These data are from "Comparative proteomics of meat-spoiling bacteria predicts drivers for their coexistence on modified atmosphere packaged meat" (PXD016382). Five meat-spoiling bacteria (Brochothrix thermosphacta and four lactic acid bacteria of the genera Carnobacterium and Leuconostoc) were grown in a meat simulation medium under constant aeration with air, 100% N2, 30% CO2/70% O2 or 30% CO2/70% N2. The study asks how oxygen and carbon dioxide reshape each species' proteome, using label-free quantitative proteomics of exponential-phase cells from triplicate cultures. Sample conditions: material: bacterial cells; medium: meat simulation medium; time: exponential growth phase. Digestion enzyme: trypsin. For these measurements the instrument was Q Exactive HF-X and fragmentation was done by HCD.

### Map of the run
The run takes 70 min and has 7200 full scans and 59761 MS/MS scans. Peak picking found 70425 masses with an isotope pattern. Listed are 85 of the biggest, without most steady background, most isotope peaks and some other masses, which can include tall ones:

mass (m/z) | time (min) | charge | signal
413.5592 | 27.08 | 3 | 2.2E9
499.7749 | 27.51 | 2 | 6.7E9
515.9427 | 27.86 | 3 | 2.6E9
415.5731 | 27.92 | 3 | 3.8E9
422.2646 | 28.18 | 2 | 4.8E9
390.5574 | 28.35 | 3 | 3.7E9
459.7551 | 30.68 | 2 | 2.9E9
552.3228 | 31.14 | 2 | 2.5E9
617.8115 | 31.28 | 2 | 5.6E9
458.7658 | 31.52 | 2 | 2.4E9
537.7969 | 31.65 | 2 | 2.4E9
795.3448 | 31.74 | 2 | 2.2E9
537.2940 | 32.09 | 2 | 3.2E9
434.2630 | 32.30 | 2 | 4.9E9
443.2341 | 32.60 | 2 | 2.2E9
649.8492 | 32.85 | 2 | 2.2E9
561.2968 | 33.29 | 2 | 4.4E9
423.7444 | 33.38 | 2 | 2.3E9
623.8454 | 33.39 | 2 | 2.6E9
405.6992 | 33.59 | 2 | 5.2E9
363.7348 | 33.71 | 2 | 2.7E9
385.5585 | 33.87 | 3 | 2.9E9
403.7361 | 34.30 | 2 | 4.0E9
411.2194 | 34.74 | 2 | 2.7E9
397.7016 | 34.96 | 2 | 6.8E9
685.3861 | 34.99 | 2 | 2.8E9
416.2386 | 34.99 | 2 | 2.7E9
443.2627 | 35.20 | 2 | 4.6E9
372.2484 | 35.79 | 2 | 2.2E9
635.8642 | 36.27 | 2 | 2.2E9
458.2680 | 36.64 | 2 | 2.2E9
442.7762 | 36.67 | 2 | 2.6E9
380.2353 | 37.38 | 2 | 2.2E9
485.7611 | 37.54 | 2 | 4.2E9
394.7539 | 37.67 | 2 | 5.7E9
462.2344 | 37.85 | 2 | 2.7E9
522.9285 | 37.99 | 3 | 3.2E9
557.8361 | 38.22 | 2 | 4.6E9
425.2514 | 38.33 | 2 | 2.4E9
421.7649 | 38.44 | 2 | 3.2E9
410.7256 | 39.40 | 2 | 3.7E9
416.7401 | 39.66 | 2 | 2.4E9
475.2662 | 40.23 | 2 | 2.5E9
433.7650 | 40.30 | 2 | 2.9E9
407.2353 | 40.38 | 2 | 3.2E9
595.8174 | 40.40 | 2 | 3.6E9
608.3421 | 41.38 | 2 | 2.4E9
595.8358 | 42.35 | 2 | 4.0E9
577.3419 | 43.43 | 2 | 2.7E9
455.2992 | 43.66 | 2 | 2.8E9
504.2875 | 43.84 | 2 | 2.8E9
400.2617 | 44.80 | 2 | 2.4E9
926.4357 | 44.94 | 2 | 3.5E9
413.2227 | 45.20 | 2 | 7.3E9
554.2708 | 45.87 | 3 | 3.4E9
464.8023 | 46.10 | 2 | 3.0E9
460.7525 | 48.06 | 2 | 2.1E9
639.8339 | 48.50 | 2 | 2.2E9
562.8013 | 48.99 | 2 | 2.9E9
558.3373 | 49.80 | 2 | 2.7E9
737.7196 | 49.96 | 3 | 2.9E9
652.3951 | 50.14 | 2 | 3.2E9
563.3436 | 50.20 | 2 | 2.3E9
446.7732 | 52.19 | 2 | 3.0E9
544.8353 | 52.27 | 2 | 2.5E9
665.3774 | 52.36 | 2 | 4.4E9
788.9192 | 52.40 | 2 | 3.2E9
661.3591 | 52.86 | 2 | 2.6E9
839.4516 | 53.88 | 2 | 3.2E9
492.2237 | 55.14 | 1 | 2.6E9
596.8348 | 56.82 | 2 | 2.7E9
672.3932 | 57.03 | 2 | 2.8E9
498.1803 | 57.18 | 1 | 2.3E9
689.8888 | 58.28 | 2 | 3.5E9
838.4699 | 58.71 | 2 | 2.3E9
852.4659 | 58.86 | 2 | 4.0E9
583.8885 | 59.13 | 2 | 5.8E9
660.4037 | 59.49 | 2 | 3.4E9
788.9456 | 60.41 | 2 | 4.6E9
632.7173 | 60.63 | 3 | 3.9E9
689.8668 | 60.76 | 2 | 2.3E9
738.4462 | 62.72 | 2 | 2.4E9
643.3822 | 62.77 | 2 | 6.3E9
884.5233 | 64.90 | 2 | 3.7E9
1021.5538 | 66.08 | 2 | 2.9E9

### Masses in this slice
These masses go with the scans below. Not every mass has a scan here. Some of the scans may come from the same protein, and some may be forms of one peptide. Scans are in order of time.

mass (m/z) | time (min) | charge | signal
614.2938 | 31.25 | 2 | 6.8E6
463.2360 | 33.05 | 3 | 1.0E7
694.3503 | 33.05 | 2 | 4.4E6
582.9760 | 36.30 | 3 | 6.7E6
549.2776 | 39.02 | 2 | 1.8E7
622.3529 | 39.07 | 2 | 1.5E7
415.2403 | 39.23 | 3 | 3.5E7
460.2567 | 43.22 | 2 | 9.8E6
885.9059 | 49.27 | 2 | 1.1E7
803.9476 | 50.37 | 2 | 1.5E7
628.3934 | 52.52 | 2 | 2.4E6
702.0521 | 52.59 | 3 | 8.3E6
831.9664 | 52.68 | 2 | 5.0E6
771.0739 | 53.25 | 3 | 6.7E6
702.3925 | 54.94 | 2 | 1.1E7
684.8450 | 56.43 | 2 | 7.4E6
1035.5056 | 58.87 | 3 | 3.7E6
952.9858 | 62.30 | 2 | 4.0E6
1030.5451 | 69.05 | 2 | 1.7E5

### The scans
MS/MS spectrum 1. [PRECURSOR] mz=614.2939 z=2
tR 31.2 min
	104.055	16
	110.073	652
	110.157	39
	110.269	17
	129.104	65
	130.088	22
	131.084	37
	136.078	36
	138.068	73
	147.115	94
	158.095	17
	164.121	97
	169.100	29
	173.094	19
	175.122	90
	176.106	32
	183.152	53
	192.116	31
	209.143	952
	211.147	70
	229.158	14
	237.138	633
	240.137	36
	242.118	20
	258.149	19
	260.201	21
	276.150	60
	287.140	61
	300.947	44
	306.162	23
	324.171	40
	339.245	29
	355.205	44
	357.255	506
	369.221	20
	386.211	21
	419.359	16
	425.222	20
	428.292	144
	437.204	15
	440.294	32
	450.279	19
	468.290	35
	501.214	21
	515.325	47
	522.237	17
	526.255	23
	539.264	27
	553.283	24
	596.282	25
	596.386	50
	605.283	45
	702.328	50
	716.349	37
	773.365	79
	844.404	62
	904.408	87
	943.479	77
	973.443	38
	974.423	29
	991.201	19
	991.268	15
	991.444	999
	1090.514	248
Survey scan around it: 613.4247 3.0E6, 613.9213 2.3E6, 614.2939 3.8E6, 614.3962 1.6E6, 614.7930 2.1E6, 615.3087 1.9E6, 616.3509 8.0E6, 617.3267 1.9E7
Leading candidate: HVSMAYNSYR - 99%
Source protein: Rqc2 homolog RqcH (fbnA, A0A1D2KVW8)
Matched peaks: 104.055 [imm. M], 110.073 [imm. H], 136.078 [imm. Y], 158.095 [y1-NH3], 175.122 [y1], 209.143 [a2], 237.138 [b2], 306.162 [b3-H2O], 324.171 [b3], 425.222 [y3], 437.204 [b4-H2O], 522.237 [y4-NH3], 526.255 [b5], 539.264 [y4], 605.283 [prec-H2O^2], 702.328 [y5], 773.365 [y6], 904.408 [y7], 974.423 [y8-NH3], 991.444 [y8], 1090.514 [y9]

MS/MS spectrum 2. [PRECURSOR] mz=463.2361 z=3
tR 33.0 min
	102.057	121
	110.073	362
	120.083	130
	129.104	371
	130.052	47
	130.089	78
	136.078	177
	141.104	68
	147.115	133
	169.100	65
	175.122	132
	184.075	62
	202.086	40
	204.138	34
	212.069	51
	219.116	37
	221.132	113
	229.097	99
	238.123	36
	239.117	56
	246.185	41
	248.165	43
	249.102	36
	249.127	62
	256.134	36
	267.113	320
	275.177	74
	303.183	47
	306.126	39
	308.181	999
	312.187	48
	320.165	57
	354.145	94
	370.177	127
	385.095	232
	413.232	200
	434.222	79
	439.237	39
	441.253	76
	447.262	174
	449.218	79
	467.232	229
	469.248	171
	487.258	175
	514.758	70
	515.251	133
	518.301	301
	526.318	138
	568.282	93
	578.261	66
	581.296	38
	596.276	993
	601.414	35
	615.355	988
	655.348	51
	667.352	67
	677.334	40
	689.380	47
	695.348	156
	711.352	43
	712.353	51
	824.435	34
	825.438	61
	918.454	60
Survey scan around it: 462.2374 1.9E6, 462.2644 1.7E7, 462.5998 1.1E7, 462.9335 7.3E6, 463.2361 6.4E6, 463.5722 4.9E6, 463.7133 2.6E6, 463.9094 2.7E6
Leading candidate: NNIQNDYLTHR - 99%
Source protein: Rqc2 homolog RqcH (fbnA, A0A1D2KVW8)
Matched peaks: 110.073 [imm. H], 136.078 [imm. Y], 175.122 [y1], 212.069 [b2-NH3], 229.097 [b2], 312.187 [y2], 413.232 [y3], 514.758 [y8-H2O^2], 515.251 [y8-NH3^2], 526.318 [y4], 689.380 [y5], 918.454 [y7]
Likely also present: KTFAIISHPDAGK/3 at m/z 462.26, with 147.115 [y1], 204.138 [y2], 275.177 [y3], 487.258 [y5], 711.352 [y7], 824.435 [y8]

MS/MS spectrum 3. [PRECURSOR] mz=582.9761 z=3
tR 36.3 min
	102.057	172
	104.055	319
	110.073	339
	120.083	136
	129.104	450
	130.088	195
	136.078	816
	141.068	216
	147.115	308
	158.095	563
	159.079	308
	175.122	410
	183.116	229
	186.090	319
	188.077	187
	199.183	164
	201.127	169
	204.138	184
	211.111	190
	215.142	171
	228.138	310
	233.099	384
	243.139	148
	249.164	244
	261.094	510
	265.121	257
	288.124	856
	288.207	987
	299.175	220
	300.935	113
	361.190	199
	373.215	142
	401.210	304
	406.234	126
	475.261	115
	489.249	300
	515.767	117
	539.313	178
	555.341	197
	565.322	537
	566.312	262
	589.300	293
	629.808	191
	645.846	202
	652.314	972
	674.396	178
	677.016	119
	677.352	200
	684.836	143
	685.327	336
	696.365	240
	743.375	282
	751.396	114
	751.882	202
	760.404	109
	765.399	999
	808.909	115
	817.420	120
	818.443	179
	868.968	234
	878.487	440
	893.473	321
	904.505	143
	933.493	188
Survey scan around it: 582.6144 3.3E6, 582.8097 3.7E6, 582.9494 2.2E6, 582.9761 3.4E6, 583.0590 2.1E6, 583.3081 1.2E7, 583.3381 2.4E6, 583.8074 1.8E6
Leading candidate: LNQTLEETTKADDIR - 99%
Source protein: Rqc2 homolog RqcH (fbnA, A0A1D2KVW8)
Matched peaks: 102.057 [imm. E], 158.095 [y1-NH3], 175.122 [y1], 211.111 [b2-NH3], 228.138 [b2], 288.207 [y2], 401.210 [y7-NH3^2], 515.767 [y9-H2O^2], 589.300 [y5], 645.846 [y11^2], 696.365 [y12^2], 751.396 [y13-H2O^2], 751.882 [y13-NH3^2], 808.909 [y14-NH3^2], 817.420 [y14^2], 818.443 [y7]
Likely also present: TGEILYQGER/2 at m/z 583.31, with 159.079 [b2], 288.124 [b3], 361.190 [y3], 489.249 [y4], 652.314 [y5], 765.399 [y6], 878.487 [y7]

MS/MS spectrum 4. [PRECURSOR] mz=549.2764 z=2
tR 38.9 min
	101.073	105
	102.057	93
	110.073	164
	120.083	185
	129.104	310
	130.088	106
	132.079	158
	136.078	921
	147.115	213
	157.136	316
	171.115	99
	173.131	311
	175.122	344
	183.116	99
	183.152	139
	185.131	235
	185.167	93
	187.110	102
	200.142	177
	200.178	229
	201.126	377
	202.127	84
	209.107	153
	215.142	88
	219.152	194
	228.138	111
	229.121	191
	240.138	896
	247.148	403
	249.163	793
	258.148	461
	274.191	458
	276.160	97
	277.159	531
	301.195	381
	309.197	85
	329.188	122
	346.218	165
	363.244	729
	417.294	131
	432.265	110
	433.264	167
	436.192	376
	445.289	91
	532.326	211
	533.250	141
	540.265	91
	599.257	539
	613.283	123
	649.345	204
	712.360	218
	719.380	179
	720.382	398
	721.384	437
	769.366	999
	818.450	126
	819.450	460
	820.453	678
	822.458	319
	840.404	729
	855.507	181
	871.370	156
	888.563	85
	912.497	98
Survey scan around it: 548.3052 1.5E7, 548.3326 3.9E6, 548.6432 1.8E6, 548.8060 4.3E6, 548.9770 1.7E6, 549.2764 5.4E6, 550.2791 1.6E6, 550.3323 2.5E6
Leading candidate: GSLAGIYC[Carbamidomethyl]EK - 99%
Source protein: N-acetyltransferase (CNY62_00145, A0A1D2K413)
Matched peaks: 102.057 [imm. E], 129.104 [y1-H2O], 130.088 [y1-NH3], 136.078 [imm. Y], 147.115 [y1], 240.138 [b3-H2O], 258.148 [b3], 276.160 [y2], 329.188 [b4], 436.192 [y3], 599.257 [y4], 769.366 [y6], 840.404 [y7]

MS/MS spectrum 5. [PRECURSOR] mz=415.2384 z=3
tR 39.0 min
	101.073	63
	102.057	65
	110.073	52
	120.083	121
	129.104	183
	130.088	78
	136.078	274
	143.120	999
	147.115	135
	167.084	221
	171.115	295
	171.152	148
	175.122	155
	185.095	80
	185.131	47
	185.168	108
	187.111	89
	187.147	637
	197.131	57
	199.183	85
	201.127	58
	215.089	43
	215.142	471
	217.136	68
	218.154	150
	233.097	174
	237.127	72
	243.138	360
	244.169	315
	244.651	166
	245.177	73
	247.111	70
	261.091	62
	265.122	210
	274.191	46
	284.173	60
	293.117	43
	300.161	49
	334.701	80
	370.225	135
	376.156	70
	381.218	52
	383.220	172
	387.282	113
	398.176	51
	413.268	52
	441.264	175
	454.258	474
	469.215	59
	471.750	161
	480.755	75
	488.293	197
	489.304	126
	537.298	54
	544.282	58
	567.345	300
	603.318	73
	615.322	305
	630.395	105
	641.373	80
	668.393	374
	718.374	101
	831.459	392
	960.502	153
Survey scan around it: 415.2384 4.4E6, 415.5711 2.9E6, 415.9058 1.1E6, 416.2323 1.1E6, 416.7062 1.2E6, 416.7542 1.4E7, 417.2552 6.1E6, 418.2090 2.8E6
Leading candidate: AVIEYTIAHAR - 99%
Source protein: N-acetyltransferase (CNY62_00145, A0A1D2K413)
Matched peaks: 102.057 [imm. E], 110.073 [imm. H], 136.078 [imm. Y], 143.120 [a2], 171.115 [b2], 175.122 [y1], 284.173 [y5^2], 334.701 [y6^2], 383.220 [y3], 454.258 [y4], 471.750 [y8-H2O^2], 480.755 [y8^2], 537.298 [y9^2], 567.345 [y5], 668.393 [y6], 831.459 [y7], 960.502 [y8]

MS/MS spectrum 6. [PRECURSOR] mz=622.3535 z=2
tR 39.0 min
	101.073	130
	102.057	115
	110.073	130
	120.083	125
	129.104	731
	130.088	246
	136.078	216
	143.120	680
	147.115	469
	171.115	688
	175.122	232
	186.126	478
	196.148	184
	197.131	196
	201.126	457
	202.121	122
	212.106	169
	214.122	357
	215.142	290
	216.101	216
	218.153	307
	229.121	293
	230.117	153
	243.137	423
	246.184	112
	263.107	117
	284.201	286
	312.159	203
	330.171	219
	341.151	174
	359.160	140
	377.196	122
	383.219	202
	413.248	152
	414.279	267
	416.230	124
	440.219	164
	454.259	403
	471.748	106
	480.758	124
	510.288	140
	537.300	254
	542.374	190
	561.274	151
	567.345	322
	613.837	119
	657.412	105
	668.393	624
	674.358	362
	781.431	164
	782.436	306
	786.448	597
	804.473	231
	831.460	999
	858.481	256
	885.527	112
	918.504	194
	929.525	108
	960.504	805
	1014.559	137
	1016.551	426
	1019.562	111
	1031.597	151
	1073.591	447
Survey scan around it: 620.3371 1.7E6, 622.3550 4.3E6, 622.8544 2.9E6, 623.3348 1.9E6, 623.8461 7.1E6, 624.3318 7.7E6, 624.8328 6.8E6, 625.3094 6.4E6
Same neutral mass as scan 5, in a different charge state and at about the same time. Recurring here: scan 5's y3, y4, y5, y6, y7, y8, y8^2 and y9^2.
Leading candidate: AVIEYTIAHAR - 99%
Source protein: N-acetyltransferase (CNY62_00145, A0A1D2K413)
Matched peaks: 102.057 [imm. E], 110.073 [imm. H], 136.078 [imm. Y], 143.120 [a2], 171.115 [b2], 175.122 [y1], 284.201 [b3], 383.219 [y3], 413.248 [b4], 416.230 [y7^2], 454.259 [y4], 471.748 [y8-H2O^2], 480.758 [y8^2], 537.300 [y9^2], 567.345 [y5], 613.837 [prec-NH3^2], 668.393 [y6], 831.460 [y7], 960.504 [y8], 1073.591 [y9]

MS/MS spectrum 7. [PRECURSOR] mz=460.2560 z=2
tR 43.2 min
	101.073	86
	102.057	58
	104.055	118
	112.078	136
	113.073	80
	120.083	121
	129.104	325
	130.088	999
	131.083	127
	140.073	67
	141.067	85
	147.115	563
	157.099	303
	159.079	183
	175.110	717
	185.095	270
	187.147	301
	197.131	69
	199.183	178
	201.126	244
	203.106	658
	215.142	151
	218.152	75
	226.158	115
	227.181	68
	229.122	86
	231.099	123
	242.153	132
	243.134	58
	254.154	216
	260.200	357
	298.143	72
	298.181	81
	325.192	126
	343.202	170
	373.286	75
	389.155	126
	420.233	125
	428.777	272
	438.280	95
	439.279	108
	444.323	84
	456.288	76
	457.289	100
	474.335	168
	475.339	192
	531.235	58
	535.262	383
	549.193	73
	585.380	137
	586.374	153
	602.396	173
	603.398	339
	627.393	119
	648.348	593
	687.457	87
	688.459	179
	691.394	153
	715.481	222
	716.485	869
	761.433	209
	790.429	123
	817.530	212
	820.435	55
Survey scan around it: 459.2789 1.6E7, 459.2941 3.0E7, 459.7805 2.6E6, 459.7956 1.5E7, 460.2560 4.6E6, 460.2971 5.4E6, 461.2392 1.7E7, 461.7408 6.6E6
Leading candidate: GTIIDC[Carbamidomethyl]IK - 99%
Source protein: Rqc2 homolog RqcH (fbnA, A0A1D2KVW8)
Matched peaks: 129.104 [y1-H2O], 130.088 [y1-NH3], 131.083 [a2], 141.067 [b2-H2O], 147.115 [y1], 159.079 [b2], 254.154 [b3-H2O], 260.200 [y2], 389.155 [internal IDC[Carbamidomethyl]], 420.233 [y3], 535.262 [y4], 648.348 [y5], 761.433 [y6]

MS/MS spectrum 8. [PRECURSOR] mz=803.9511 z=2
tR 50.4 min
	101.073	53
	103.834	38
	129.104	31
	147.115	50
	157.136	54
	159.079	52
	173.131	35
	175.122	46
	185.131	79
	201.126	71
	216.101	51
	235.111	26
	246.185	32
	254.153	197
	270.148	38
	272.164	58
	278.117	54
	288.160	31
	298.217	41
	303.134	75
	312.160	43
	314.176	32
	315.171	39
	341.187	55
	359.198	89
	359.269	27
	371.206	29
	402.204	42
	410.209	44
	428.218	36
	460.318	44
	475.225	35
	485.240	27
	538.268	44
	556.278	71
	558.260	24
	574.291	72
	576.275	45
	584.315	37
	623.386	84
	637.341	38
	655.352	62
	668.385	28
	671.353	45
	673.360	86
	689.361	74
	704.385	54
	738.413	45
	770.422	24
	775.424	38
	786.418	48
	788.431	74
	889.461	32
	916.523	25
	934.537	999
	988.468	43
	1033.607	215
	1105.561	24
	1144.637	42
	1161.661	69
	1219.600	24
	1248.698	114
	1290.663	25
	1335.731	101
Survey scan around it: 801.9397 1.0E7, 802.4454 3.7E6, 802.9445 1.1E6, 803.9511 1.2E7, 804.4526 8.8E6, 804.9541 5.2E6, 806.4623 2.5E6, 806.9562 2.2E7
Leading candidate: ASLSSQVPVDYTLVK - 99%
Source protein: Rqc2 homolog RqcH (fbnA, A0A1D2KVW8)
Matched peaks: 101.073 [imm. Q], 129.104 [y1-H2O], 147.115 [y1], 159.079 [b2], 173.131 [internal SL-CO], 201.126 [internal SL], 216.101 [internal SQ], 246.185 [y2], 254.153 [b3-H2O], 270.148 [internal SLS-H2O], 272.164 [b3], 288.160 [internal SLS], 303.134 [internal SSQ], 312.160 [internal PVD], 315.171 [internal SQV], 341.187 [b4-H2O], 359.198 [b4], 359.269 [y3], 402.204 [internal SSQV], 428.218 [b5-H2O], 460.318 [y4], 475.225 [internal PVDY], 556.278 [b6-H2O], 574.291 [b6], 576.275 [internal PVDYT], 623.386 [y5], 655.352 [b7-H2O], 673.360 [b7], 689.361 [internal PVDYTL], 738.413 [y6], 770.422 [b8], 916.523 [y8-H2O], 934.537 [y8], 1033.607 [y9], 1144.637 [y10-NH3], 1161.661 [y10], 1248.698 [y11], 1335.731 [y12]

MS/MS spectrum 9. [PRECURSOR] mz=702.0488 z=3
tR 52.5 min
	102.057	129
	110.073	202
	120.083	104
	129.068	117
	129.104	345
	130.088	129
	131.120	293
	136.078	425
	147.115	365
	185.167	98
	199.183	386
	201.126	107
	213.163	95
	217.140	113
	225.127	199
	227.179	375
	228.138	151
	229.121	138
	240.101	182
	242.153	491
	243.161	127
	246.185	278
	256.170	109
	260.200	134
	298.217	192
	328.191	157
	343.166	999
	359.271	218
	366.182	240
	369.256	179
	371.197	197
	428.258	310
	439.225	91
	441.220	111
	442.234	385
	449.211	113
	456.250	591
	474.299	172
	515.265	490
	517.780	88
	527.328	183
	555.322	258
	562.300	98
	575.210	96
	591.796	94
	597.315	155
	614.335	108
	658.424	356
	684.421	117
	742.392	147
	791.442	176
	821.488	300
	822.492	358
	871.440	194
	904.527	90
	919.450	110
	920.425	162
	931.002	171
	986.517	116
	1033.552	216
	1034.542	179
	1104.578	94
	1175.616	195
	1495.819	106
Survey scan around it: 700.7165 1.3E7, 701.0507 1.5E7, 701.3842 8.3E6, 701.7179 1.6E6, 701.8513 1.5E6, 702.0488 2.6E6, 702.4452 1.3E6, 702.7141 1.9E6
Leading candidate: KYIESAVIESIEQVPNER - 90%
Source protein: Rqc2 homolog RqcH (fbnA, A0A1D2KVW8)
Matched peaks: 102.057 [imm. E], 136.078 [imm. Y], 515.265 [y4], 591.796 [y10-H2O^2], 614.335 [y5], 742.392 [y6], 791.442 [b7], 871.440 [y7], 904.527 [b8]

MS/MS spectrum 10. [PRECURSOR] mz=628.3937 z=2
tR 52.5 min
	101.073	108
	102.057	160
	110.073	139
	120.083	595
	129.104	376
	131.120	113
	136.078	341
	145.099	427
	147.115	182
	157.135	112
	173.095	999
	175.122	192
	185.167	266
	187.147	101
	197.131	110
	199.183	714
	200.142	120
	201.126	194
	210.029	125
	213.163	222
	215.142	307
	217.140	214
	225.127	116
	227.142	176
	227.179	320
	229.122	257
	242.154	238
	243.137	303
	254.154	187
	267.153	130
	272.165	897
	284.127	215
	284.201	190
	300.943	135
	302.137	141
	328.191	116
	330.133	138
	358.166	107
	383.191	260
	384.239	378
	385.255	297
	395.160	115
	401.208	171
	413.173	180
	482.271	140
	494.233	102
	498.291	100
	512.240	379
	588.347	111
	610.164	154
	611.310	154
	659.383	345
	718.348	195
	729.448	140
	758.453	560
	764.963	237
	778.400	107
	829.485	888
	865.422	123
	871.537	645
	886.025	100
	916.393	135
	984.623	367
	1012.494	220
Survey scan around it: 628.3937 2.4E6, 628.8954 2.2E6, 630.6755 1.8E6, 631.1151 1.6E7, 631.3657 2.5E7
Leading candidate: TAVIIVAEQIAK - 99%
Source protein: Rqc2 homolog RqcH (fbnA, A0A1D2KVW8)
Matched peaks: 101.073 [imm. Q], 102.057 [imm. E], 129.104 [y1-H2O], 145.099 [a2], 147.115 [y1], 173.095 [b2], 200.142 [y2-H2O], 201.126 [y2-NH3], 254.154 [b3-H2O], 272.165 [b3], 284.201 [internal AVI], 588.347 [y5], 659.383 [y6], 758.453 [y7], 871.537 [y8], 984.623 [y9]

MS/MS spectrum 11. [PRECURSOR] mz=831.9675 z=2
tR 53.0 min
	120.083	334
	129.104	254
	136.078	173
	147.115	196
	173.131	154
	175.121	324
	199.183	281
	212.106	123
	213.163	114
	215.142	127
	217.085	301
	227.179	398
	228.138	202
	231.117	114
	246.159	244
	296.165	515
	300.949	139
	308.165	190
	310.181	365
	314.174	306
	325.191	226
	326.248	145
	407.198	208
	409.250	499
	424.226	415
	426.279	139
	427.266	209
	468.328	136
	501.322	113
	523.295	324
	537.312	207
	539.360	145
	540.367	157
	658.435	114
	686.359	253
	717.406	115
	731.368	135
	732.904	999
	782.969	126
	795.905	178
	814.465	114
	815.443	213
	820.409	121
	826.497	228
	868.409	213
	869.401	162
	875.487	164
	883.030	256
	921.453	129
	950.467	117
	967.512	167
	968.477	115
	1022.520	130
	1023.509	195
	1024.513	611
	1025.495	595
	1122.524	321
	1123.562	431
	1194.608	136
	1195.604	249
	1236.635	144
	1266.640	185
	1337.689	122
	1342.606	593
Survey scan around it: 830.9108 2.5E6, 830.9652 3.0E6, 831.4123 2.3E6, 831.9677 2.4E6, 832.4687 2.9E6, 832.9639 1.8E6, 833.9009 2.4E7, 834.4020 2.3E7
Leading candidate: LLVAAAVGVTTDTFER - 99%
Source protein: Inosine-5'-monophosphate dehydrogenase (guaB, A0AAW9K2J8, Carnobacterium maltaromaticum)
Matched peaks: 120.083 [imm. F], 175.121 [y1], 199.183 [a2], 227.179 [b2], 228.138 [internal AVG], 326.248 [b3], 468.328 [b5], 539.360 [b6], 869.401 [y7], 950.467 [y8-H2O], 968.477 [y8], 1025.495 [y9], 1195.604 [y11], 1266.640 [y12], 1337.689 [y13]
Likely also present: VDVIITTTGDGMTLAR/2 at m/z 831.96, with 246.159 [y2], 314.174 [b3], 820.409 [y8], 921.453 [y9], 1236.635 [y12]

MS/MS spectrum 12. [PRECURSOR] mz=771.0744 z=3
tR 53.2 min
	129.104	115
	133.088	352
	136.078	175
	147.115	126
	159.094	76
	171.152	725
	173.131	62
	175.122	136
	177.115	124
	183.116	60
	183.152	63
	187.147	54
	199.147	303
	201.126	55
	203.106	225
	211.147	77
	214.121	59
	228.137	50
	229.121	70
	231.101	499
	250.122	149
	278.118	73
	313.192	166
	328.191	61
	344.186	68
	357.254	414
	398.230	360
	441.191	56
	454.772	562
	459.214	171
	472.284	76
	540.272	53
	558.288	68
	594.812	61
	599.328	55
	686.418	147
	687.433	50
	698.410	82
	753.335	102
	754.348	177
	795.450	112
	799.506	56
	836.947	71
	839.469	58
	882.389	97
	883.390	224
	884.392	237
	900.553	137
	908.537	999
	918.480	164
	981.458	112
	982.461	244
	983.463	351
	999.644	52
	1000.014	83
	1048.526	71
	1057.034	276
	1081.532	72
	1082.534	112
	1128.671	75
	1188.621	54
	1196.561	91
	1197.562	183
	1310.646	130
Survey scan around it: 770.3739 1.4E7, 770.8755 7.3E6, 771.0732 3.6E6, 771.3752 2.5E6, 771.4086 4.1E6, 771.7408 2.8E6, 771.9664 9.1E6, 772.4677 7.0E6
Leading candidate: VVNYYDDEGKEVTITLDPLK - 99%
Source protein: Rqc2 homolog RqcH (fbnA, A0A1D2KVW8)
Matched peaks: 129.104 [y1-H2O], 136.078 [imm. Y], 147.115 [y1], 171.152 [a2], 199.147 [b2], 313.192 [b3], 357.254 [y3], 472.284 [y4], 686.418 [y6], 754.348 [b6], 799.506 [y7], 836.947 [y15^2], 900.553 [y8], 918.480 [y16^2], 1000.014 [y17^2], 1048.526 [y18-NH3^2], 1057.034 [y18^2], 1128.671 [y10]
Likely also present: TELDVVEGMQFDR/2 at m/z 769.87, with 175.122 [y1], 231.101 [b2], 344.186 [b3], 459.214 [b4], 558.288 [b5], 882.389 [y7], 981.458 [y8]

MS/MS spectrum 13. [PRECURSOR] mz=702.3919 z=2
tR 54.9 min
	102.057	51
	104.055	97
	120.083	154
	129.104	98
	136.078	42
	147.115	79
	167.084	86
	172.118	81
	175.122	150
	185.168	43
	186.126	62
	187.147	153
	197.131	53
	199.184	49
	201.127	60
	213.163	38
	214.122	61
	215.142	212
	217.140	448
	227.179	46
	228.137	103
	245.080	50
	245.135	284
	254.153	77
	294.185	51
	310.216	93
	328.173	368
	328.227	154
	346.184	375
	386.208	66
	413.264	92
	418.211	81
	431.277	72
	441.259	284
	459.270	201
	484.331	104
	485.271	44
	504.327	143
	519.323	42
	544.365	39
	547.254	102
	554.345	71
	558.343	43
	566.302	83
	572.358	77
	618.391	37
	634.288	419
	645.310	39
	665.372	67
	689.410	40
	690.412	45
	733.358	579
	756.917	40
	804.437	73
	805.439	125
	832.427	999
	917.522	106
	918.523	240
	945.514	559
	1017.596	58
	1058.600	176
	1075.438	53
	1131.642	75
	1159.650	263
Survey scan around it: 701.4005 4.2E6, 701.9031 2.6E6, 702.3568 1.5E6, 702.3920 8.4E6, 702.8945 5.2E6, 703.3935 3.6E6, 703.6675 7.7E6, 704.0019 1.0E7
Leading candidate: MLTLIVVSENER - 99%
Source protein: N-acetyltransferase (CNY62_00145, A0A1D2K413)
Matched peaks: 102.057 [imm. E], 104.055 [imm. M], 175.122 [y1], 185.168 [internal IV-CO], 187.147 [internal LT-CO], 197.131 [internal LT-H2O], 199.184 [internal LI-CO], 213.163 [internal IV], 215.142 [internal LT], 217.140 [a2], 227.179 [internal LI], 245.135 [b2], 310.216 [internal LTL-H2O], 328.173 [b3-H2O], 328.227 [internal LTL], 346.184 [b3], 418.211 [y3], 431.277 [a4], 441.259 [b4-H2O], 459.270 [b4], 544.365 [a5], 547.254 [y4], 554.345 [b5-H2O], 572.358 [b5], 634.288 [y5], 733.358 [y6], 832.427 [y7], 945.514 [y8], 1058.600 [y9], 1159.650 [y10]
Likely also present: ASINVIDNAPLFK/2 at m/z 701.40, with 147.115 [y1], 294.185 [y2], 386.208 [b4], 504.327 [y4], 689.410 [y6], 804.437 [y7], 917.522 [y8]

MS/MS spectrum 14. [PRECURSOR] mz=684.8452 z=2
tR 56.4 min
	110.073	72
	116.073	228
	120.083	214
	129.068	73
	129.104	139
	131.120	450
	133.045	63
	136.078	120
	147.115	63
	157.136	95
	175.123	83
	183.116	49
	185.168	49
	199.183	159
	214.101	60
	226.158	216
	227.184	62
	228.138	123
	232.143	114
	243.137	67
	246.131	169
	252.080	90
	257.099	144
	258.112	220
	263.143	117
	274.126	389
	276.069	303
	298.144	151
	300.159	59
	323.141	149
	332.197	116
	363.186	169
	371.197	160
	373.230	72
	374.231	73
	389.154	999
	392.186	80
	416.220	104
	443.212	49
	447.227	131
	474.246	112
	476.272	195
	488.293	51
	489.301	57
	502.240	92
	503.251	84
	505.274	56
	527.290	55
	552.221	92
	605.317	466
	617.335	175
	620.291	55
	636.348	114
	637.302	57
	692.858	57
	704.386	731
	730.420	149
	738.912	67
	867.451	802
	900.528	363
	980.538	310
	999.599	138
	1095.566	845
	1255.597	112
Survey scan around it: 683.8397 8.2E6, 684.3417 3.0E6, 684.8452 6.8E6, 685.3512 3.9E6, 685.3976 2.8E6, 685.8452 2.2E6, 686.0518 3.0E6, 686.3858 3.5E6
Leading candidate: LC[Carbamidomethyl]DLYVEIMGR - 99%
Source protein: Rqc2 homolog RqcH (fbnA, A0A1D2KVW8)
Matched peaks: 133.045 [imm. C(cam)], 136.078 [imm. Y], 175.123 [y1], 232.143 [y2], 243.137 [internal EI], 246.131 [a2], 263.143 [internal YV], 274.126 [b2], 276.069 [internal C[Carbamidomethyl]D], 363.186 [y3], 389.154 [b3], 392.186 [internal DLY], 474.246 [a4], 476.272 [y4], 502.240 [b4], 505.274 [internal LYVE], 552.221 [internal C[Carbamidomethyl]DLY], 605.317 [y5], 704.386 [y6], 867.451 [y7], 980.538 [y8], 1095.566 [y9], 1255.597 [y10]

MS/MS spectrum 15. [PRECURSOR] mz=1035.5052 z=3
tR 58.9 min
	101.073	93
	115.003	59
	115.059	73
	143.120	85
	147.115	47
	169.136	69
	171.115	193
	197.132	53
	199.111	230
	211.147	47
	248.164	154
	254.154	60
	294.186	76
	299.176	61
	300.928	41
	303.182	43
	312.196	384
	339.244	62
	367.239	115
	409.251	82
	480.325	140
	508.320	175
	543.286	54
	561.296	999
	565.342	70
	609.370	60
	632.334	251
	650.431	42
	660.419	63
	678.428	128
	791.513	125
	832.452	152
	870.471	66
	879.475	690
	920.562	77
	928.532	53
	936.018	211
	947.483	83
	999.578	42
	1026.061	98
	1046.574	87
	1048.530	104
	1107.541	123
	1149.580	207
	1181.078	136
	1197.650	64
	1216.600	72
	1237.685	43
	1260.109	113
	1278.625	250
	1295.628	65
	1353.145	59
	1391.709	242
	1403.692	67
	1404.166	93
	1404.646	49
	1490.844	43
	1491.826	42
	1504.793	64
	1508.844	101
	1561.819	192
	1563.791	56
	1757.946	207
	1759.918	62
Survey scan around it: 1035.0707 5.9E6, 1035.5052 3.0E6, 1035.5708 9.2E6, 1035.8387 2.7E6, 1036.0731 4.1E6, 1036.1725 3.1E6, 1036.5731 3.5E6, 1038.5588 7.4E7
Leading candidate: GLQTDASAFGSTYELEC[Carbamidomethyl]DLPLKEFEQR - 90%
Source protein: N-acetyltransferase (CNY62_00145, A0A1D2K413)
Matched peaks: 101.073 [imm. Q], 143.120 [a2], 171.115 [b2], 299.176 [b3], 303.182 [y2], 1046.574 [y8], 1107.541 [y18^2], 1181.078 [y19^2], 1216.600 [y20^2], 1260.109 [y21^2], 1295.628 [y22^2], 1353.145 [y23^2]
Likely also present: TPLPVGLLETTDSLAPSETK/2 at m/z 1035.07, with 147.115 [y1], 199.111 [b2], 248.164 [y2], 312.196 [b3], 409.251 [b4], 508.320 [b5], 561.296 [y5], 565.342 [b6], 632.334 [y6], 678.428 [b7], 791.513 [b8], 832.452 [y8], 920.562 [b9], 947.483 [y9], 1048.530 [y10], 1149.580 [y11], 1237.685 [b12], 1278.625 [y12], 1391.709 [y13], 1504.793 [y14], 1508.844 [b15], 1561.819 [y15], 1757.946 [y17]

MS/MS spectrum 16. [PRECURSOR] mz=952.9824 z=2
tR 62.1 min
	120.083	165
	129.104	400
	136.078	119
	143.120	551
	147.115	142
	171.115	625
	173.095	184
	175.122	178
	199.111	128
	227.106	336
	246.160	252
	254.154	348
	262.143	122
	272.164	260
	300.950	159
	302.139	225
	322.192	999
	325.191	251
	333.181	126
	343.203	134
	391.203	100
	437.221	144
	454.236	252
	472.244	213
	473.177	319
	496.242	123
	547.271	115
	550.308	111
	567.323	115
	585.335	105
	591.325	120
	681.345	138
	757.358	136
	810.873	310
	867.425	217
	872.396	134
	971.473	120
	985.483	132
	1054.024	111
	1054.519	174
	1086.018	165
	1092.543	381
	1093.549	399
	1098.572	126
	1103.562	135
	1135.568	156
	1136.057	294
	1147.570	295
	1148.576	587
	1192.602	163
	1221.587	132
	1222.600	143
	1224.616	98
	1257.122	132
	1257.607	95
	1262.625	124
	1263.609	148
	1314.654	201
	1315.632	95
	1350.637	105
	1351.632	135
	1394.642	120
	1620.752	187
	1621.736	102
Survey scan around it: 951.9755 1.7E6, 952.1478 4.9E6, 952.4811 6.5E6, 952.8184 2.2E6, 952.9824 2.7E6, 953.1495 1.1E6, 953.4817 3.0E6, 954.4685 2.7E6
Leading candidate: KFDSLSELLDNFYADK - 90%
Source protein: Rqc2 homolog RqcH (fbnA, A0A1D2KVW8)
Matched peaks: 120.083 [imm. F], 129.104 [y1-H2O], 136.078 [imm. Y], 147.115 [y1], 262.143 [y2], 333.181 [y3], 391.203 [b3], 496.242 [y4], 591.325 [b5], 757.358 [y6], 872.396 [y7], 985.483 [y8], 1098.572 [y9], 1148.576 [b10], 1262.625 [b11], 1314.654 [y11]
Likely also present: GLTAEIVTEISNM[Oxidation]KEEPQWMLDFR/3 at m/z 951.81, with 171.115 [b2], 175.122 [y1], 272.164 [b3], 322.192 [y2], 343.203 [b4], 437.221 [y3], 472.244 [b5], 550.308 [y4], 585.335 [b6], 681.345 [y5], 867.425 [y6], 1092.543 [y8], 1221.587 [y9], 1350.637 [y10]

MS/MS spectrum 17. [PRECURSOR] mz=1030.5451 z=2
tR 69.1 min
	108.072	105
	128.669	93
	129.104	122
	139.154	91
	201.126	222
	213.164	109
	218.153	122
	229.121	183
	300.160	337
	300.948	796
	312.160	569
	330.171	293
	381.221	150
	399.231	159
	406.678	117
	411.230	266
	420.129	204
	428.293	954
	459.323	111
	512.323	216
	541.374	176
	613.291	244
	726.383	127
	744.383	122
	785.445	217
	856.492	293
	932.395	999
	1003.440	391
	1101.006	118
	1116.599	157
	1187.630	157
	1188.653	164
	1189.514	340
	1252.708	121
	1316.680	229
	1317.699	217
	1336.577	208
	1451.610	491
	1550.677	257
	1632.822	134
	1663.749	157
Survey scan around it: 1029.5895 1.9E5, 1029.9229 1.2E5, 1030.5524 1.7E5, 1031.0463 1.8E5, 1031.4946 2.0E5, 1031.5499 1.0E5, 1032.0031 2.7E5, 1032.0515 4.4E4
Leading candidate: DLTVSDIEAM[Oxidation]LADELPLAK - 99%
Source protein: Rqc2 homolog RqcH (fbnA, A0A1D2KVW8)
Matched peaks: 129.104 [y1-H2O], 201.126 [a2], 218.153 [y2], 229.121 [b2], 312.160 [b3-H2O], 330.171 [b3], 411.230 [b4-H2O], 428.293 [y4], 541.374 [y5], 613.291 [b6-H2O], 726.383 [b7-H2O], 744.383 [b7], 785.445 [y7], 856.492 [y8], 1116.599 [y10], 1187.630 [y11], 1316.680 [y12]
Likely also present: EGLVLVDFWAPWC[Carbamidomethyl]GPC[Carbamidomethyl]R/2 at m/z 1031.50, with 300.160 [b3], 932.395 [y7], 1189.514 [y9], 1336.577 [y10], 1451.610 [y11], 1550.677 [y12]

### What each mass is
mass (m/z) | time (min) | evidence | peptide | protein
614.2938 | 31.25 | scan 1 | HVSMAYNSYR | fbnA
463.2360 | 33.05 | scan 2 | NNIQNDYLTHR | fbnA
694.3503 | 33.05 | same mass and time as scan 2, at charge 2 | NNIQNDYLTHR | fbnA
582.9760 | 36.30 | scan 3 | LNQTLEETTKADDIR | fbnA
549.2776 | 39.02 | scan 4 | GSLAGIYC[Carbamidomethyl]EK | N-acetyltransferase (A0A1D2K413)
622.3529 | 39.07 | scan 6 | AVIEYTIAHAR | N-acetyltransferase (A0A1D2K413)
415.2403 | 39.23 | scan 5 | AVIEYTIAHAR | N-acetyltransferase (A0A1D2K413)
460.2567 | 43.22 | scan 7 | GTIIDC[Carbamidomethyl]IK | fbnA
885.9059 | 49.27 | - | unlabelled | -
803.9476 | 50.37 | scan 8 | ASLSSQVPVDYTLVK | fbnA
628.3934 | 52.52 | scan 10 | TAVIIVAEQIAK | fbnA
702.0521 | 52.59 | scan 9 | KYIESAVIESIEQVPNER | fbnA
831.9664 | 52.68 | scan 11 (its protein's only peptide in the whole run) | LLVAAAVGVTTDTFER | guaB (rests on one peptide)
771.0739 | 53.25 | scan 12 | VVNYYDDEGKEVTITLDPLK | fbnA
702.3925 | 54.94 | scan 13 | MLTLIVVSENER | N-acetyltransferase (A0A1D2K413)
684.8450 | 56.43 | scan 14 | LC[Carbamidomethyl]DLYVEIMGR | fbnA
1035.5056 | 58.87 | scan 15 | GLQTDASAFGSTYELEC[Carbamidomethyl]DLPLKEFEQR | N-acetyltransferase (A0A1D2K413)
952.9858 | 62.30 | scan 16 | KFDSLSELLDNFYADK | fbnA
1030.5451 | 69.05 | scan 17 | DLTVSDIEAM[Oxidation]LADELPLAK | fbnA

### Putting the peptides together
- Scans 1, 2, 3, 7, 8, 9, 10, 12, 14, 16 and 17: 11 peptides of Rqc2 homolog RqcH (fbnA, A0A1D2KVW8). These scans cover residues 81-98, 115-125, 137-154, 176-194, 263-278, 309-323, 345-364, 382-393, 463-473 and 517-531 of its 567 residues.
- Scans 4, 5, 6, 13 and 15: 4 peptides of N-acetyltransferase (CNY62_00145, A0A1D2K413). These scans cover residues 21-47, 83-92, 102-112 and 119-130 of its 166 residues.